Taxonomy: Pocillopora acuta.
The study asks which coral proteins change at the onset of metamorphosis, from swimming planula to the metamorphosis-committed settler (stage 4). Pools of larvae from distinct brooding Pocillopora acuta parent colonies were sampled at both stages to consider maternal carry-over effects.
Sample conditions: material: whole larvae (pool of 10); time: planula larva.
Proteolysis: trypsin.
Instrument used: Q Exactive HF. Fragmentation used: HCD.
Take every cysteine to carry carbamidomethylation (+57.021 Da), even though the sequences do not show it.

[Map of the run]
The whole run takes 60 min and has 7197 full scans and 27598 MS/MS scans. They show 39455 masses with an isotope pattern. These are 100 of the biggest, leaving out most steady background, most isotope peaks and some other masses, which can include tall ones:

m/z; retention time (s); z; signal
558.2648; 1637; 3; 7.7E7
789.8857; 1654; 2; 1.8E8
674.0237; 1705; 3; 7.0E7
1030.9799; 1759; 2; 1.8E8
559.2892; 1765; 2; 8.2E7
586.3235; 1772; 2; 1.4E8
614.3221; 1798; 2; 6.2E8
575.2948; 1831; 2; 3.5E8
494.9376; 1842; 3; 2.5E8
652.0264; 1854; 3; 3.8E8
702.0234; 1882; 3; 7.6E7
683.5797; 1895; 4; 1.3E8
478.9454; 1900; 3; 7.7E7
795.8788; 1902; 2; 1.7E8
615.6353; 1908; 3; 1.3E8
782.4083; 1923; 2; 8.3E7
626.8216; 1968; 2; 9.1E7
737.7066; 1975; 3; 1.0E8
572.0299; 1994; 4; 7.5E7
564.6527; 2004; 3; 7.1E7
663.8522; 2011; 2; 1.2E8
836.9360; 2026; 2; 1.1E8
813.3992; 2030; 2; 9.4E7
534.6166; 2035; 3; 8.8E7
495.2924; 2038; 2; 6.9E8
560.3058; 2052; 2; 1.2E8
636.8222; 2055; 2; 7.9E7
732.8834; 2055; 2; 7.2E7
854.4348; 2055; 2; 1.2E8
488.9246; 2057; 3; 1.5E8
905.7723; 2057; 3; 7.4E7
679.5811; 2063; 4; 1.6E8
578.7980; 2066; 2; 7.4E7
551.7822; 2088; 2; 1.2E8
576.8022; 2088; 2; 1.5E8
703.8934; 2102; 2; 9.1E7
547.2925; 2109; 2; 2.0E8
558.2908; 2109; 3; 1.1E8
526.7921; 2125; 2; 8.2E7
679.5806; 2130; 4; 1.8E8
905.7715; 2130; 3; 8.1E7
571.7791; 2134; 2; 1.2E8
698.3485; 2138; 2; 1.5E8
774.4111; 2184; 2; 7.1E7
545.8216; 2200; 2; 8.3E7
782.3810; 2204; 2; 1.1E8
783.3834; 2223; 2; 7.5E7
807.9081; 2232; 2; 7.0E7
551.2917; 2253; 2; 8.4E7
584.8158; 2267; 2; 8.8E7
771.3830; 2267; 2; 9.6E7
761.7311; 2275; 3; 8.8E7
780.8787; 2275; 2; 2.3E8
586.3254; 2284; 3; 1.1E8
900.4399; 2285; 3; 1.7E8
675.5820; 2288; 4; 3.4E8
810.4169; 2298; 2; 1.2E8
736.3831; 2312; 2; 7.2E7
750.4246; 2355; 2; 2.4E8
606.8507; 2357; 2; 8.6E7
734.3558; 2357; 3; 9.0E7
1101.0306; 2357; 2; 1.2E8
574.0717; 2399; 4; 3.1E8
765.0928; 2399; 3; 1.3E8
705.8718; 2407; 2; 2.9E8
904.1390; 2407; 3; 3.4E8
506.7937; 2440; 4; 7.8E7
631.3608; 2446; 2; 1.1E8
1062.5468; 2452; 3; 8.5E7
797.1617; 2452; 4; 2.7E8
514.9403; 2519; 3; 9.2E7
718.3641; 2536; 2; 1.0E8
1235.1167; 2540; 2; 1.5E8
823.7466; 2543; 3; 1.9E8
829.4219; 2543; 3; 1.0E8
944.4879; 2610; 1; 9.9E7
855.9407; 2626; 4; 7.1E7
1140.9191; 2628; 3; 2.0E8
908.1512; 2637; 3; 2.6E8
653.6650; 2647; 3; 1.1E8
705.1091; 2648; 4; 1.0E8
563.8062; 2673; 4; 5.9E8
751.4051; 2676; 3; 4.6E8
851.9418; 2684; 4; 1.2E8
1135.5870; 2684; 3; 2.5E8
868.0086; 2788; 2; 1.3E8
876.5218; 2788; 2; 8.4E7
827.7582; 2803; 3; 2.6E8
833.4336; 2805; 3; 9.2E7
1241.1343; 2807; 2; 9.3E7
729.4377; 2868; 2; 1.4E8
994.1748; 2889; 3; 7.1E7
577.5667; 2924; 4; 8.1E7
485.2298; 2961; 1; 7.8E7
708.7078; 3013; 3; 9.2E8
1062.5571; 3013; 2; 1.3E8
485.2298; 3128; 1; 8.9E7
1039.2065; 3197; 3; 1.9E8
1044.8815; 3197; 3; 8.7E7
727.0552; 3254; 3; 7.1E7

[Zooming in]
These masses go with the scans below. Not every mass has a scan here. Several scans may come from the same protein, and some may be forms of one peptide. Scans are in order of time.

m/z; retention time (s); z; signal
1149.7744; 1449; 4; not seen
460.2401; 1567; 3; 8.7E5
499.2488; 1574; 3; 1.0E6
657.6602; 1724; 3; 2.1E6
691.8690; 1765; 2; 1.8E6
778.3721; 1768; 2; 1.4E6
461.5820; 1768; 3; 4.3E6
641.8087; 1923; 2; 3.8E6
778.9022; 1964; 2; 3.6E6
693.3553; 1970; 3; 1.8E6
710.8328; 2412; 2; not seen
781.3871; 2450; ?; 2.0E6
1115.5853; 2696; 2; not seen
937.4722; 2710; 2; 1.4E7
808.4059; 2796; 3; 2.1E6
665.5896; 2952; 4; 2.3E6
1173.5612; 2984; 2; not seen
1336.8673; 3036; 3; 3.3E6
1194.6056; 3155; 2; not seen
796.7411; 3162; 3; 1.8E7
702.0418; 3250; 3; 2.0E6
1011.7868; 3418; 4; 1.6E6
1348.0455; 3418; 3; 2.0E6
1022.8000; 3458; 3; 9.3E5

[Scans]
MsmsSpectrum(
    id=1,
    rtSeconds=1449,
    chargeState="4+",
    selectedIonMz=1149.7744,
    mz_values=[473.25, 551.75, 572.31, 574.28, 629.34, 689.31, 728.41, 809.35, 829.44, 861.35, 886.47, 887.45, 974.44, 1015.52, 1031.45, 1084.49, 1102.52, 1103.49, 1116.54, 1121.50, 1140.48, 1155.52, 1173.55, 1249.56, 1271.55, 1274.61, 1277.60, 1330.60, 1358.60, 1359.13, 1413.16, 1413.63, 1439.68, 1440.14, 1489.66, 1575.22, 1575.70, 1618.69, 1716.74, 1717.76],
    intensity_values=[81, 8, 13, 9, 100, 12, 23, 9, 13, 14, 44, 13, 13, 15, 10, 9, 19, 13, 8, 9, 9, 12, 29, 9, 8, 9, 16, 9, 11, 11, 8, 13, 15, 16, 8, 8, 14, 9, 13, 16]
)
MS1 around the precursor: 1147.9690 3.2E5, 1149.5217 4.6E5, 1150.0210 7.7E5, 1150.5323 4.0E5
Leading candidate: unidentified

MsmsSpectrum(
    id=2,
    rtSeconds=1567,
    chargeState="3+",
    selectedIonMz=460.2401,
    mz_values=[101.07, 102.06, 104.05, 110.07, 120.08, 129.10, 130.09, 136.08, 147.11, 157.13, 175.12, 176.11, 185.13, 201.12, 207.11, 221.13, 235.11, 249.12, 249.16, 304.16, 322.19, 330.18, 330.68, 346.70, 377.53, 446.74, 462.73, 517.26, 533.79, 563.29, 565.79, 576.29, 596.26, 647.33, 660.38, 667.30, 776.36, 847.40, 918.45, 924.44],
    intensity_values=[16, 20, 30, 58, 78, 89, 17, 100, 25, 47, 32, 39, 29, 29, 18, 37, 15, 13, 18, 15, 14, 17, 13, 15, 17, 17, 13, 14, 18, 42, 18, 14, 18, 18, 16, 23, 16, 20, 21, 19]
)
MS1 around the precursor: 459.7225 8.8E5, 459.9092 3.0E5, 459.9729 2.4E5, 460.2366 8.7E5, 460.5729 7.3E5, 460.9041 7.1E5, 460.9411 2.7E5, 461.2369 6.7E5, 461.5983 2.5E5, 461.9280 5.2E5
Leading candidate: ALLYAAEAYHTR
Posterior probability: 85%
Other possibilities: another sequence or form 15%
Marked peaks: y1 = 175.12 | y3(2+) = 207.11 | y4 = 576.29 | y5 = 647.33 | y6 = 776.36 | y7 = 847.40 | y8 = 918.45 | b2 = 185.13 | a2 = 157.13 | immonium E = 102.06 | immonium H = 110.07 | immonium Y = 136.08

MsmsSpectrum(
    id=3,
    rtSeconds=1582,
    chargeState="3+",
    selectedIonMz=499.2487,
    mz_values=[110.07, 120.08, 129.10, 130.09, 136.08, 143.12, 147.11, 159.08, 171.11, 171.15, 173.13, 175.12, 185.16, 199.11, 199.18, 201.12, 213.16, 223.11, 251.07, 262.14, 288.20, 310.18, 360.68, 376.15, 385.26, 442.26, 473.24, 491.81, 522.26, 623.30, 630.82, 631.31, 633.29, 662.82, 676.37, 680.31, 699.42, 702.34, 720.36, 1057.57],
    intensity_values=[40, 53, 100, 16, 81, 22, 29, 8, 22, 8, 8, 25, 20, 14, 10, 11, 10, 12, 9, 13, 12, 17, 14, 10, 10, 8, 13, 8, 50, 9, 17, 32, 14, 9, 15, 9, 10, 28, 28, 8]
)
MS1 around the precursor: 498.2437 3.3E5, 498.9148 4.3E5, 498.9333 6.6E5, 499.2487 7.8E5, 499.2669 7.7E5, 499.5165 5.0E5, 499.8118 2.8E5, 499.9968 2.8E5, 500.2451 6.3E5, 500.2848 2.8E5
Leading candidate: YKMQELASAYYK picked at isotope +1
Posterior probability: 99%
Other possibilities: -
Marked peaks: y1 = 147.11 | y2 = 310.18 | y3 = 473.24 | y5 = 631.31 | y6 = 702.34 | b5 = 680.31 | y1-H2O = 129.10 | y1-NH3 = 130.09 | immonium Y = 136.08

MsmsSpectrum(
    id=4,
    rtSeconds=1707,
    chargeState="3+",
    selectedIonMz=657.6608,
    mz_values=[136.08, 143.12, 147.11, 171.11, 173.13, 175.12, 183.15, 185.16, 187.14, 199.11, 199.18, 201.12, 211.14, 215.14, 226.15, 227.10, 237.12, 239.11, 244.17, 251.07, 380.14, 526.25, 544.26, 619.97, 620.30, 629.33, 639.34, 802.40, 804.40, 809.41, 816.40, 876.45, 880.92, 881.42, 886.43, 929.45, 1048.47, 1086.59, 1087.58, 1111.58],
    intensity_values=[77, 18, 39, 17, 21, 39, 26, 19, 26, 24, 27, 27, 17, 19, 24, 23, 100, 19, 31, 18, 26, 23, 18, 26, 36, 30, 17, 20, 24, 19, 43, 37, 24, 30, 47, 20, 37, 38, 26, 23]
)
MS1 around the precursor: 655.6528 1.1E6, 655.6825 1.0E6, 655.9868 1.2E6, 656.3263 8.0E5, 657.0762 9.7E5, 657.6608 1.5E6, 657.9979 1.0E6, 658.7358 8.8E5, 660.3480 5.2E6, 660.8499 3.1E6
Leading candidate: IPEGGVCFPKPYGSATYK
Posterior probability: 90%
Other possibilities: -
Marked peaks: y1 = 147.11 | y8 = 886.43 | y10 = 1111.58 | y15(2+) = 816.40 | y16(2+) = 880.92 | y17(2+) = 929.45 | y17(3+) = 619.97 | b2 = 211.14 | a2 = 183.15 | immonium Y = 136.08 | y17(3+) 13C = 620.30 | y16(2+) 13C = 881.42

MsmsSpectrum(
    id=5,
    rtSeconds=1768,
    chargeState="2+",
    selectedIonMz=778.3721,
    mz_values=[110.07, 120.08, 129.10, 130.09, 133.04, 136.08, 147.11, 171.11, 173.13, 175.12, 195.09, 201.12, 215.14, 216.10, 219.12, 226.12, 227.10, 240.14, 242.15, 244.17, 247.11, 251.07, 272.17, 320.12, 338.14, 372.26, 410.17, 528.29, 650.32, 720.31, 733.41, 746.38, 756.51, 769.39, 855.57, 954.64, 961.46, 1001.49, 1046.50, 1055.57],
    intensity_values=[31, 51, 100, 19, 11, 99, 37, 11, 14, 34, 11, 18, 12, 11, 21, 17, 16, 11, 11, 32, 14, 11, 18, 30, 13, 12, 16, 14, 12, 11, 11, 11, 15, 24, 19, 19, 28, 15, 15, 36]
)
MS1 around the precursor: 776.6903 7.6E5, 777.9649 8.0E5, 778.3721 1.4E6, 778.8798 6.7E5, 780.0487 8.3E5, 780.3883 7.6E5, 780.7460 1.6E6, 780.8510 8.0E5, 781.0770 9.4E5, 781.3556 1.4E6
Leading candidate: M(+15.99)VYVGGLAEEVDEK picked at isotope +1
Posterior probability: 45%
Other possibilities: another sequence or form 55%
Marked peaks: y1 = 147.11 | y10 = 1046.50 | b2 = 247.11 | b3 = 410.17 | y1-H2O = 129.10 | y1-NH3 = 130.09 | b10-CH4SO = 1001.49 | a2 = 219.12 | int. GLA = 242.15 | immonium Y = 136.08

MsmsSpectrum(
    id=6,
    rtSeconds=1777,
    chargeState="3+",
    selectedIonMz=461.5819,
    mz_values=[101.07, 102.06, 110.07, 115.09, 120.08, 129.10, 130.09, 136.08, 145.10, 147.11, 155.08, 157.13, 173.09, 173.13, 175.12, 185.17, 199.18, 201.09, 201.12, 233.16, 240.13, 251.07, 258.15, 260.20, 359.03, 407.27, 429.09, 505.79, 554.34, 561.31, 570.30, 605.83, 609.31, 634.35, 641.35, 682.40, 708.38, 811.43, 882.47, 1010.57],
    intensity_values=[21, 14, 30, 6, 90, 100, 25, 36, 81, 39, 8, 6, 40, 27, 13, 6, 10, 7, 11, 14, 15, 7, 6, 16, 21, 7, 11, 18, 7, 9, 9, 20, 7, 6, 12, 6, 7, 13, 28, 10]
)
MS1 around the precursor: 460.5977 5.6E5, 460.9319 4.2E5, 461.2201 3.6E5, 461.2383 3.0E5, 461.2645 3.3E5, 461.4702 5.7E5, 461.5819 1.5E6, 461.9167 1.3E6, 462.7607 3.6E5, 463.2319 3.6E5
Leading candidate: TAAEKAEQFFLK
Posterior probability: 99%
Other possibilities: -
Marked peaks: y1 = 147.11 | y2 = 260.20 | y4 = 554.34 | y5 = 682.40 | y6 = 811.43 | y7 = 882.47 | y8 = 1010.57 | y8(2+) = 505.79 | y9(2+) = 570.30 | y10(2+) = 605.83 | y11(2+) = 641.35 | b2 = 173.09 | y1-H2O = 129.10 | y1-NH3 = 130.09 | b2-H2O = 155.08 | a2 = 145.10 | int. AE = 201.09 | int. EK-H2O = 240.13 | int. EK = 258.15 | immonium Q = 101.07 | immonium E = 102.06 | immonium F = 120.08

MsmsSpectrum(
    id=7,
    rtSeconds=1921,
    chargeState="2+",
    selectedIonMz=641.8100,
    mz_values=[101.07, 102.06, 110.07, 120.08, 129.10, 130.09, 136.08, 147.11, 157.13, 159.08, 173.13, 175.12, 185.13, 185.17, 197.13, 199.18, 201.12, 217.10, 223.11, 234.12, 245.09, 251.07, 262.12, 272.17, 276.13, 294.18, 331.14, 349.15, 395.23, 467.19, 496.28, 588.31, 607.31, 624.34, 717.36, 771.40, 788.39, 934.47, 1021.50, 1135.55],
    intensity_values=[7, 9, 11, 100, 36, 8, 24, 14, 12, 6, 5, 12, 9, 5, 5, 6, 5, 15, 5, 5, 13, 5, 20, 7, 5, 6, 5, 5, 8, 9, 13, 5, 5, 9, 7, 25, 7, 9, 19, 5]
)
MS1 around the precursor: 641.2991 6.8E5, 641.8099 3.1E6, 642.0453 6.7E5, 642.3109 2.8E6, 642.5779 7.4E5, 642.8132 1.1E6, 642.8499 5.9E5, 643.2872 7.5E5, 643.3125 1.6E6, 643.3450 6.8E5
Leading candidate: FNSYFQTTFK
Posterior probability: 99%
Other possibilities: -
Marked peaks: y1 = 147.11 | y2 = 294.18 | y3 = 395.23 | y4 = 496.28 | y5 = 624.34 | y6 = 771.40 | y7 = 934.47 | y8 = 1021.50 | y9 = 1135.55 | b2 = 262.12 | b3 = 349.15 | y1-H2O = 129.10 | y1-NH3 = 130.09 | y5-NH3 = 607.31 | b2-NH3 = 245.09 | b3-H2O = 331.14 | a2 = 234.12 | int. FQ = 276.13 | immonium Q = 101.07 | immonium F = 120.08 | immonium Y = 136.08

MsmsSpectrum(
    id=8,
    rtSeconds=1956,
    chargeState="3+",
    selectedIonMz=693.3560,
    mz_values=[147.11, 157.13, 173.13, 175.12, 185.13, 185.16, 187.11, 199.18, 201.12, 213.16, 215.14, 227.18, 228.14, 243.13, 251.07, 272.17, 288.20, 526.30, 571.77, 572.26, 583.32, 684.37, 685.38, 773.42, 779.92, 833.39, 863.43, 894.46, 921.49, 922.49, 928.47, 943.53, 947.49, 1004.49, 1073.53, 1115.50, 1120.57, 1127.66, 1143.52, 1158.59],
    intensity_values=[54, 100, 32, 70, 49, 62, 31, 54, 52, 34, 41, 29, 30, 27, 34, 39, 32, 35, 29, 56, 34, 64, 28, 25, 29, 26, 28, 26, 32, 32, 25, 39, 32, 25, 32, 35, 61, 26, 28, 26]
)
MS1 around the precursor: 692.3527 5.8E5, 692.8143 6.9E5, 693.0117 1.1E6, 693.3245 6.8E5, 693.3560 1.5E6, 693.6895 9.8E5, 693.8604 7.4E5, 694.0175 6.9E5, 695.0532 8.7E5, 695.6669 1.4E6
Leading candidate: none found

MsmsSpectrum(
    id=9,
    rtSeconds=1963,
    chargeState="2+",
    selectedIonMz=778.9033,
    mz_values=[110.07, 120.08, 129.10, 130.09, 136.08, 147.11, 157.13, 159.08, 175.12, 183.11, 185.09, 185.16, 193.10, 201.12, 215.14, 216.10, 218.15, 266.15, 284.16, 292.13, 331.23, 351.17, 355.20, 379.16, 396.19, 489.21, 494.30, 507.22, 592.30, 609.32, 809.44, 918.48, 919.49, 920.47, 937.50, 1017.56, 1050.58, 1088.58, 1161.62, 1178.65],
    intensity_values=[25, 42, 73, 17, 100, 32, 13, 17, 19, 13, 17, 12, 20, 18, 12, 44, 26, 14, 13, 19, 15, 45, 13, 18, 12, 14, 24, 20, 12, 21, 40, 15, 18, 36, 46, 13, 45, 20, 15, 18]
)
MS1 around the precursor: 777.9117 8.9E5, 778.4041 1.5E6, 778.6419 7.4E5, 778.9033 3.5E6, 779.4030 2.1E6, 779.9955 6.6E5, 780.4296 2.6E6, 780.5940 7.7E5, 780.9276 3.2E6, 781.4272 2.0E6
Leading candidate: TGGYQIQSIDYLAK
Posterior probability: 99%
Other possibilities: -
Marked peaks: y1 = 147.11 | y2 = 218.15 | y3 = 331.23 | y4 = 494.30 | y5 = 609.32 | y7 = 809.44 | y8 = 937.50 | y9 = 1050.58 | y10 = 1178.65 | b2 = 159.08 | b3 = 216.10 | b4 = 379.16 | b5 = 507.22 | y1-H2O = 129.10 | y1-NH3 = 130.09 | y2-NH3 = 201.12 | y5-NH3 = 592.30 | y8-H2O = 919.49 | y8-NH3 = 920.47 | y10-NH3 = 1161.62 | b5-H2O = 489.21 | a4 = 351.17 | int. YQ = 292.13 | immonium Y = 136.08

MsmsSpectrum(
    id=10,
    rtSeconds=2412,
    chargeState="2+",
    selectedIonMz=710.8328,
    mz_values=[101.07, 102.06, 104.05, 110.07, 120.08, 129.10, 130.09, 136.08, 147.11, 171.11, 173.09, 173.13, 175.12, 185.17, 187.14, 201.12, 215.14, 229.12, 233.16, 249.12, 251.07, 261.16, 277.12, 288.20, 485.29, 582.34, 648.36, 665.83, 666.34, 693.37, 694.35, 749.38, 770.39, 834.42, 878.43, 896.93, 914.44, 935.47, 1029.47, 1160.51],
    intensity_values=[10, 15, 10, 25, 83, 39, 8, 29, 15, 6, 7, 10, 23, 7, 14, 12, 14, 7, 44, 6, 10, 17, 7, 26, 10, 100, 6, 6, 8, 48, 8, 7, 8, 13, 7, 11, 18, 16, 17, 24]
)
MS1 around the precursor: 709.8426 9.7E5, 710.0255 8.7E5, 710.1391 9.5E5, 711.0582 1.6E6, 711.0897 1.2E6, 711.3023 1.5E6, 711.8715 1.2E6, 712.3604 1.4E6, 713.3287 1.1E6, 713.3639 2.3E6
Leading candidate: FIMDGSGYFDIR
Posterior probability: 99%
Other possibilities: -
Marked peaks: y1 = 175.12 | y2 = 288.20 | y6 = 770.39 | y8 = 914.44 | y9 = 1029.47 | y10 = 1160.51 | b2 = 261.16 | a2 = 233.16 | immonium M = 104.05 | immonium F = 120.08 | immonium Y = 136.08

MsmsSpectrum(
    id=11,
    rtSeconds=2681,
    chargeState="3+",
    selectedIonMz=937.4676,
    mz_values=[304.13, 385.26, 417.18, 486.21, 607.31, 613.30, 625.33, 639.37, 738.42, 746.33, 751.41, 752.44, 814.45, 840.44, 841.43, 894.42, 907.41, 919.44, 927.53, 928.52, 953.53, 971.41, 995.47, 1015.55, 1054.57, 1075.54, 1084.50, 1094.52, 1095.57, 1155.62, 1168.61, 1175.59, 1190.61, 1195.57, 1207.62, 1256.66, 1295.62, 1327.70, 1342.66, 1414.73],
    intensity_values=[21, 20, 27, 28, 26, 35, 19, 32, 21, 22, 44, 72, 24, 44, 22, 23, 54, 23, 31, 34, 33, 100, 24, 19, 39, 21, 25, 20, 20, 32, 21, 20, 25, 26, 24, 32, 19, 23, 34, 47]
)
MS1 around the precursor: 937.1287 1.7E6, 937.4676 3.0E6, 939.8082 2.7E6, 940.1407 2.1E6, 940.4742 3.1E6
Leading candidate: VLHAAFIPFGDITDVQIPM(+15.99)DYSSQK picked at isotope +2
Posterior probability: 50%
Other possibilities: VLHAAFIPFGDITDVQ(+0.98)IPM(+15.99)DYSSQK picked at isotope +1 10%; another sequence or form 40%
Deamidation and a 13C precursor both add about 1 Da.
Marked peaks for the leading candidate: y8 = 971.41 | y8(2+) = 486.21 | y9 = 1084.50 | b7 = 752.44 | b11 = 1168.61 | y8-CH4SO = 907.41 | int. PFGD = 417.18

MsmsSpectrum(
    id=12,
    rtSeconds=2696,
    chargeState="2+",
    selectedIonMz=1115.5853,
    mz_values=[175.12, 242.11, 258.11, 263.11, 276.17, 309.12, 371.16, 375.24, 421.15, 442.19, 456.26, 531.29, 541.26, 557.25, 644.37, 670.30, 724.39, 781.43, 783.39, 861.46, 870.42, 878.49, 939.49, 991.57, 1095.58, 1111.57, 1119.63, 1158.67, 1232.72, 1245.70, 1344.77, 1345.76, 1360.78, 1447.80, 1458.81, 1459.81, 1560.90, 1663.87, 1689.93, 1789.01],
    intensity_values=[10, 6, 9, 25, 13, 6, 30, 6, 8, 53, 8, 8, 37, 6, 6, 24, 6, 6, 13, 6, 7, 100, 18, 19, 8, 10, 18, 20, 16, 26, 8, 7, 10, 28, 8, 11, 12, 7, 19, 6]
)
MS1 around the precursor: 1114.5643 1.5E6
Leading candidate: (+42.01)-AAGEAVELSQLQIPHLENLR
Posterior probability: 90%
Other possibilities: -
Marked peaks: y1 = 175.12 | y4 = 531.29 | y5 = 644.37 | y6 = 781.43 | y7 = 878.49 | y8 = 991.57 | y9 = 1119.63 | y10 = 1232.72 | y11 = 1360.78 | y12 = 1447.80 | y13 = 1560.90 | y14 = 1689.93 | y15 = 1789.01 | b3 = 242.11 | b4 = 371.16 | b5 = 442.19 | b6 = 541.26 | b8 = 783.39 | b9 = 870.42 | b11 = 1111.57 | y7-NH3 = 861.46 | int. AGE = 258.11

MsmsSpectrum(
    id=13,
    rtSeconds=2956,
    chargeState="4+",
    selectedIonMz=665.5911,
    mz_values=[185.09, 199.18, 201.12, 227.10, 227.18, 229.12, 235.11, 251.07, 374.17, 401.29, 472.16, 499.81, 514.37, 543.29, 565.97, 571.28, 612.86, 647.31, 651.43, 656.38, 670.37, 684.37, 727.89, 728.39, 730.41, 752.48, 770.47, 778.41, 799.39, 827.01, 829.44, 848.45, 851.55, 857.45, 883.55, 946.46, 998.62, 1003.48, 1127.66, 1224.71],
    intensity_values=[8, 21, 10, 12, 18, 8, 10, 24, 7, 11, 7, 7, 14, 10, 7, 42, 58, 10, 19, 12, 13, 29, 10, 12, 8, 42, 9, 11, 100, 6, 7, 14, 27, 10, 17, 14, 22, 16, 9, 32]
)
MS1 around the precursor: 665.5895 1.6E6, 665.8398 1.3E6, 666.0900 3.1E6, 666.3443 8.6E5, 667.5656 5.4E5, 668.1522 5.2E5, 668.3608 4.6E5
Leading candidate: DREGLLDFGTTDDPEFVTHLLLR
Posterior probability: 99%
Other possibilities: -
Marked peaks: y3 = 401.29 | y4 = 514.37 | y5 = 651.43 | y6 = 752.48 | y7 = 851.55 | y8 = 998.62 | y8(2+) = 499.81 | y9 = 1127.66 | y10 = 1224.71 | y10(2+) = 612.86 | y11(2+) = 670.37 | y12(2+) = 727.89 | y13(2+) = 778.41 | y15(2+) = 857.45 | b5 = 571.28 | b6 = 684.37 | b7 = 799.39 | b8 = 946.46 | b9 = 1003.48 | y15-H2O(2+) = 848.45 | a5 = 543.29 | a6 = 656.38 | int. LL-CO = 199.18 | int. VT = 201.12 | int. PE = 227.10 | int. LL = 227.18 | int. LD = 229.12 | int. PEF = 374.17 | y12(2+) 13C = 728.39

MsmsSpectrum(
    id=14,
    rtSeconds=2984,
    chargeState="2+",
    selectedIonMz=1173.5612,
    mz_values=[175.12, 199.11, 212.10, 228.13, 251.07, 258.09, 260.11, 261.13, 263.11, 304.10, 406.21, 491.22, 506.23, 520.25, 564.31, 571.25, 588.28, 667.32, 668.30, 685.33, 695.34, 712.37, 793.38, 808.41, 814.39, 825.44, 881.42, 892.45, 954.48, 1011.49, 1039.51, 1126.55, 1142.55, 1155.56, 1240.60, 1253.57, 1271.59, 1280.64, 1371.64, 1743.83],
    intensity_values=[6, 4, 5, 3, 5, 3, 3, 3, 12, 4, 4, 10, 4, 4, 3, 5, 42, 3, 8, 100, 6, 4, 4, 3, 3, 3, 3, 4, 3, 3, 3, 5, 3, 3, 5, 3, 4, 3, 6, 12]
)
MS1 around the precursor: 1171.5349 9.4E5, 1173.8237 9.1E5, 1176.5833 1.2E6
Leading candidate: LAANVNEIEGMELFEPPPNNF picked at isotope +1
Posterior probability: 90%
Other possibilities: -
Marked peaks: y4 = 491.22 | y5 = 588.28 | y6 = 685.33 | b7 = 712.37 | b8 = 825.44 | b9 = 954.48 | b11 = 1142.55 | b12 = 1271.59 | y2-NH3 = 263.11 | y5-NH3 = 571.25 | y6-NH3 = 668.30 | b7-NH3 = 695.34 | b8-NH3 = 808.41 | b12-H2O = 1253.57 | int. PN = 212.10 | int. PPPN = 406.21 | int. PPPNN = 520.25

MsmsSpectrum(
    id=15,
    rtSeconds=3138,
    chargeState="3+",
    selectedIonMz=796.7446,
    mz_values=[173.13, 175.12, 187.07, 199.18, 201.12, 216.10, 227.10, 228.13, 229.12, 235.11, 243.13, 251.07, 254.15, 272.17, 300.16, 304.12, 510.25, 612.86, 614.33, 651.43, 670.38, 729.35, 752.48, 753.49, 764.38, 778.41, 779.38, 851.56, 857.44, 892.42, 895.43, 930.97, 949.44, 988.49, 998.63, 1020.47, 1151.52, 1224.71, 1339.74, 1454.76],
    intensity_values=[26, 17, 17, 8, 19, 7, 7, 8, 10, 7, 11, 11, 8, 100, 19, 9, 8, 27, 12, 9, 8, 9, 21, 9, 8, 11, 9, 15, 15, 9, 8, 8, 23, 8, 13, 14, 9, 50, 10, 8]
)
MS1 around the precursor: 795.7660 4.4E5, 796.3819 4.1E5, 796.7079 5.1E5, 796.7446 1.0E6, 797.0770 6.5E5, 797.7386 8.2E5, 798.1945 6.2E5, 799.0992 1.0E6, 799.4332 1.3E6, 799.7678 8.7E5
Against scan 13, this peptide measures about 271.12 Da lighter. Recurring here: that scan's y6, y7, y8, y10, y10(2+), y11(2+), y13(2+) and y15(2+). Moved by the same mass: that scan's b5 to 300.16 (b3 here).
Leading candidate: EGLLDFGTTDDPEFVTHLLLR
Posterior probability: 99%
Other possibilities: -
Marked peaks: y1 = 175.12 | y5 = 651.43 | y6 = 752.48 | y7 = 851.56 | y8 = 998.63 | y10 = 1224.71 | y10(2+) = 612.86 | y11 = 1339.74 | y11(2+) = 670.38 | y12 = 1454.76 | y13(2+) = 778.41 | y15(2+) = 857.44 | y16(2+) = 930.97 | y17(2+) = 988.49 | b2 = 187.07 | b3 = 300.16 | b5-H2O = 510.25 | int. VT-CO = 173.13 | int. VT = 201.12 | int. PE = 227.10 | int. LD = 229.12

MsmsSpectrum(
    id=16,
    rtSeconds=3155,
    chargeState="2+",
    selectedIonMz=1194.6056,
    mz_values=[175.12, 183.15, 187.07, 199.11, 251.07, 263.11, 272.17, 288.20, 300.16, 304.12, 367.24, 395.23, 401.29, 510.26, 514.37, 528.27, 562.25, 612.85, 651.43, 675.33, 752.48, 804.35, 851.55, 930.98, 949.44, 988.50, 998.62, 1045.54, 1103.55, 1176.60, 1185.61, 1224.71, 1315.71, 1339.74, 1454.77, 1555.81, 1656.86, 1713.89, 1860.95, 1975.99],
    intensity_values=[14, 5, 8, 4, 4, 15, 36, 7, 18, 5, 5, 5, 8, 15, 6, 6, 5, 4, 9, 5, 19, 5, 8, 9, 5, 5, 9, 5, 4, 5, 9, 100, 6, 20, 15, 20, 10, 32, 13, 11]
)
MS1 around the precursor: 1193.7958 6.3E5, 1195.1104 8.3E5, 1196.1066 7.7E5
The same neutral mass as scan 15, in a different charge state and at about the same time. The peaks in common include that scan's y6, y7, y8, y10, y11, y12, y16(2+) and y17(2+).
Leading candidate: EGLLDFGTTDDPEFVTHLLLR
Posterior probability: 99%
Other possibilities: -
Marked peaks: y1 = 175.12 | y2 = 288.20 | y3 = 401.29 | y4 = 514.37 | y5 = 651.43 | y6 = 752.48 | y7 = 851.55 | y8 = 998.62 | y10 = 1224.71 | y11 = 1339.74 | y12 = 1454.77 | y13 = 1555.81 | y14 = 1656.86 | y15 = 1713.89 | y16 = 1860.95 | y16(2+) = 930.98 | y17 = 1975.99 | y17(2+) = 988.50 | b2 = 187.07 | b3 = 300.16 | b5 = 528.27 | b6 = 675.33 | b4-H2O = 395.23 | b5-H2O = 510.26 | parent-H2O(2+) = 1185.61 | int. DF = 263.11

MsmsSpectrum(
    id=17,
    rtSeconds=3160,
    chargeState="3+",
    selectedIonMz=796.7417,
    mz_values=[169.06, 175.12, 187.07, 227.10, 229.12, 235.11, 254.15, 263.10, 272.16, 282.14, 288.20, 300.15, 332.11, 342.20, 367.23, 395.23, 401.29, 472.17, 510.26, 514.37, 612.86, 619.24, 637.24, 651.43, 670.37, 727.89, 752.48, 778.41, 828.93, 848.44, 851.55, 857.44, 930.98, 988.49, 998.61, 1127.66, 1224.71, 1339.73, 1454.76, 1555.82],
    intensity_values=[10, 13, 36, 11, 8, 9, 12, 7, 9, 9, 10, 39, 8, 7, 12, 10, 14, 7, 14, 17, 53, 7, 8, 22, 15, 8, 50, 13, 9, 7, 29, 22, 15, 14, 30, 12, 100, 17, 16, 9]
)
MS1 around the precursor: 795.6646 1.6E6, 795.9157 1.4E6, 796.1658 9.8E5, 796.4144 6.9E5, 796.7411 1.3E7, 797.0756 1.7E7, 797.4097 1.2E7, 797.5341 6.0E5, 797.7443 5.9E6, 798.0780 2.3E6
Same neutral mass as scan 16, in a different charge state and at about the same time. The peaks in common include scan 16's y7, y8, y10, y11, y12, y13, y16(2+) and y17(2+).
Leading candidate: EGLLDFGTTDDPEFVTHLLLR
Posterior probability: 99%
Other possibilities: -
Marked peaks: y1 = 175.12 | y2 = 288.20 | y3 = 401.29 | y4 = 514.37 | y5 = 651.43 | y6 = 752.48 | y7 = 851.55 | y8 = 998.61 | y9 = 1127.66 | y10 = 1224.71 | y10(2+) = 612.86 | y11 = 1339.73 | y11(2+) = 670.37 | y12 = 1454.76 | y12(2+) = 727.89 | y13 = 1555.82 | y13(2+) = 778.41 | y14(2+) = 828.93 | y15(2+) = 857.44 | y16(2+) = 930.98 | y17(2+) = 988.49 | b2 = 187.07 | b3 = 300.15 | y15-H2O(2+) = 848.44 | b2-H2O = 169.06 | b3-H2O = 282.14 | b4-H2O = 395.23 | b5-H2O = 510.26 | a3 = 272.16 | int. PE = 227.10 | int. LD = 229.12 | int. DF-CO = 235.11 | int. DF = 263.10 | int. TDD = 332.11 | int. LLD = 342.20

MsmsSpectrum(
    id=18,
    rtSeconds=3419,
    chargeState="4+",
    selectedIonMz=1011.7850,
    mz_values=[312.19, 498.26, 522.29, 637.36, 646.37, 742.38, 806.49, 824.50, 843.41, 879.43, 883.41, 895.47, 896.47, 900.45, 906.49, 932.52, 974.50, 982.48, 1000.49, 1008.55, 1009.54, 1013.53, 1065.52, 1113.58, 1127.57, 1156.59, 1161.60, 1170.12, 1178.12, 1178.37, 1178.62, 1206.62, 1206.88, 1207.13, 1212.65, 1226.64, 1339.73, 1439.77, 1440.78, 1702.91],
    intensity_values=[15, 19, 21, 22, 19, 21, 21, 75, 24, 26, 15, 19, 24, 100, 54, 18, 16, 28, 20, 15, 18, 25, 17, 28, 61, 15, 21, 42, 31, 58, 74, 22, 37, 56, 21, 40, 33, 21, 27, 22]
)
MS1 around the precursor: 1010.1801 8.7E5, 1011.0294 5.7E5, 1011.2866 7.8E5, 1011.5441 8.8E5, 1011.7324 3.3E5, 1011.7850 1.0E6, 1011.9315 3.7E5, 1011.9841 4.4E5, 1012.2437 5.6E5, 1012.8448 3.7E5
Leading candidate: ESGKPILVPLTSSMYVPGTLENTTSVLVNIGTGYFVEK picked at isotope +3
Posterior probability: 85%
Other possibilities: another sequence or form 15%
Marked peaks: y4 = 522.29 | y6 = 742.38 | y8 = 900.45 | y9 = 1013.53 | y10 = 1127.57 | y11 = 1226.64 | y12 = 1339.73 | y22(2+) = 1170.12 | b8 = 824.50 | b14 = 1440.78 | b16 = 1702.91 | y8-NH3 = 883.41 | y9-H2O(2+) = 498.26 | y22-NH3(2+) = 1161.60 | b8-H2O = 806.49 | b13-H2O(2+) = 646.37 | int. PLT = 312.19

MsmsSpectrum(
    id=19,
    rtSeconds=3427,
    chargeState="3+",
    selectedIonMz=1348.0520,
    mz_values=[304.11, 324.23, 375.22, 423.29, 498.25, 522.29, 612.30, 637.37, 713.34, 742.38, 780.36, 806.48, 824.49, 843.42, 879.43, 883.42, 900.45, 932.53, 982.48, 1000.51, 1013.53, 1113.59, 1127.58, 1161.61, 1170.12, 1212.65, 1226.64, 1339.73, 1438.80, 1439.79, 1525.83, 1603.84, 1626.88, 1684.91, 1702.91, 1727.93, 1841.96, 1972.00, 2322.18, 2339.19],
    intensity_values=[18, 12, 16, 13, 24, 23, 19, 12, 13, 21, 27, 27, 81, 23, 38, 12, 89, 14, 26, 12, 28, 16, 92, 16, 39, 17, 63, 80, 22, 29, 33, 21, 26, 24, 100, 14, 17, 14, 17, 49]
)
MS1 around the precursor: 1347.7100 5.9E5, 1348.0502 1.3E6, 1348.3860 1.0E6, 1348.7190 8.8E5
Leading candidate: ESGKPILVPLTSSMYVPGTLENTTSVLVNIGTGYFVEK picked at isotope +1
Posterior probability: 90%
Other possibilities: -
Marked peaks: y3 = 375.22 | y4 = 522.29 | y6 = 742.38 | y7 = 843.42 | y8 = 900.45 | y9 = 1013.53 | y10 = 1127.58 | y11 = 1226.64 | y12 = 1339.73 | y13 = 1438.80 | y14 = 1525.83 | y15 = 1626.88 | y16 = 1727.93 | y17 = 1841.96 | y22 = 2339.19 | y22(2+) = 1170.12 | b8 = 824.49 | b15 = 1603.84 | b16 = 1702.91 | y8-NH3 = 883.42 | y22-NH3 = 2322.18 | y22-NH3(2+) = 1161.61 | b8-H2O = 806.48 | b16-H2O = 1684.91 | int. PIL = 324.23 | int. PILV = 423.29 | int. PGTLE = 498.25 | int. PGTLEN = 612.30

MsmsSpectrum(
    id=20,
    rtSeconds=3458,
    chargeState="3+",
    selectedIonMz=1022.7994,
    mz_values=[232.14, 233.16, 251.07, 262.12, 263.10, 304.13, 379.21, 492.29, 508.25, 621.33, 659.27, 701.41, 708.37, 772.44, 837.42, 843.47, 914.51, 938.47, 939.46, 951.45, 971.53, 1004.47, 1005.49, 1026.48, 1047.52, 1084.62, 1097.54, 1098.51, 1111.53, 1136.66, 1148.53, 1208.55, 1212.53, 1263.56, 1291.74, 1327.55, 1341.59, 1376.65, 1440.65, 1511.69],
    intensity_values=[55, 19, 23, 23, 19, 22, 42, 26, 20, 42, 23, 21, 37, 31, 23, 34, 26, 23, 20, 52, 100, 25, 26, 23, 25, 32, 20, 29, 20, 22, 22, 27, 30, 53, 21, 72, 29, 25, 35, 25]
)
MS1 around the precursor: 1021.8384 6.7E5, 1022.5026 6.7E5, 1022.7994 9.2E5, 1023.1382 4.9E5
Leading candidate: GFGFVEFELAEDAAAAIDNM(+15.99)NESELFGR picked at isotope +1
Posterior probability: 99%
Other possibilities: -
Marked peaks: y2 = 232.14 | y3 = 379.21 | y4 = 492.29 | y5 = 621.33 | y6 = 708.37 | y7 = 837.42 | y8 = 951.45 | y10 = 1212.53 | y11 = 1327.55 | y12 = 1440.65 | y13 = 1511.69 | b3 = 262.12 | b5 = 508.25 | b9 = 1026.48 | b10 = 1097.54 | b12 = 1341.59 | y10-CH4SO = 1148.53 | y11-CH4SO = 1263.56 | b11-H2O = 1208.55

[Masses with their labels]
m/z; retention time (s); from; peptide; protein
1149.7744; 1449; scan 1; unknown; -
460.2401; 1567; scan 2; ALLYAAEAYHTR; Uncharacterized protein (A0A3M6U8J9)
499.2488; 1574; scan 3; YKMQELASAYYK picked at isotope +1; Uncharacterized protein (A0AAU9WA96)
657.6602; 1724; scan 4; IPEGGVCFPKPYGSATYK; Uncharacterized protein (A0AAU9WA96)
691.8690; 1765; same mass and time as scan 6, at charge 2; TAAEKAEQFFLK; a variant or close relative of Uncharacterized protein (A0AAU9WA96)
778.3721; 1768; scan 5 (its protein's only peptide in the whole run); M(+15.99)VYVGGLAEEVDEK picked at isotope +1 (only a guess); Peptidyl-prolyl cis-trans isomerase E (A0A3M6TVF7), if the peptide is right (rests on one peptide)
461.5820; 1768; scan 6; TAAEKAEQFFLK; a variant or close relative of Uncharacterized protein (A0AAU9WA96)
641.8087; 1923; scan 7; FNSYFQTTFK; Uncharacterized protein (A0AAU9WA96)
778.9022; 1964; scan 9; TGGYQIQSIDYLAK; Uncharacterized protein (A0AAU9WA96)
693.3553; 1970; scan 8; unknown; -
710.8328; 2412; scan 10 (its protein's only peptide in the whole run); FIMDGSGYFDIR; Acireductone dioxygenase (A0AAU9XVB0) (rests on one peptide)
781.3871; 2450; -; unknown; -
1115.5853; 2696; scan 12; (+42.01)-AAGEAVELSQLQIPHLENLR; Prefoldin subunit 5 (A0A3M6TLX9)
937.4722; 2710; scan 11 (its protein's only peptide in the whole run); VLHAAFIPFGDITDVQIPM(+15.99)DYSSQK picked at isotope +2 (only a guess); Peptidyl-prolyl cis-trans isomerase E (A0A3M6TVF7), if the peptide is right (rests on one peptide)
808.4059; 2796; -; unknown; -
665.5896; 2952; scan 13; DREGLLDFGTTDDPEFVTHLLLR; Uncharacterized protein (A0AAU9WA96)
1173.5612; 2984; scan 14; LAANVNEIEGMELFEPPPNNF picked at isotope +1; Uncharacterized protein (A0AAU9WA96)
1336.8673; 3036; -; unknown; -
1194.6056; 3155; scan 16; EGLLDFGTTDDPEFVTHLLLR; Uncharacterized protein (A0AAU9WA96)
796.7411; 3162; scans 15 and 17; EGLLDFGTTDDPEFVTHLLLR; Uncharacterized protein (A0AAU9WA96)
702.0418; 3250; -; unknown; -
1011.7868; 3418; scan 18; ESGKPILVPLTSSMYVPGTLENTTSVLVNIGTGYFVEK picked at isotope +3; Prefoldin subunit 5 (A0A3M6TLX9)
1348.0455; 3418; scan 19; ESGKPILVPLTSSMYVPGTLENTTSVLVNIGTGYFVEK picked at isotope +1; Prefoldin subunit 5 (A0A3M6TLX9)
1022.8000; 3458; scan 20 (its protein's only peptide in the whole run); GFGFVEFELAEDAAAAIDNM(+15.99)NESELFGR picked at isotope +1; Peptidyl-prolyl cis-trans isomerase E (A0A3M6TVF7) (rests on one peptide)

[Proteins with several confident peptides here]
- Scans 3, 4, 6, 7, 9, 13, 14, 15, 16 and 17: 8 peptides of Uncharacterized protein (PMEA_00004179, A0AAU9WA96, Pocillopora meandrina) or of its close relatives.
- Scans 12, 18 and 19: 2 peptides of Prefoldin subunit 5 (pdam_00004873, A0A3M6TLX9, Pocillopora damicornis). These scans cover residues 2-21 and 59-96 of its 156 residues.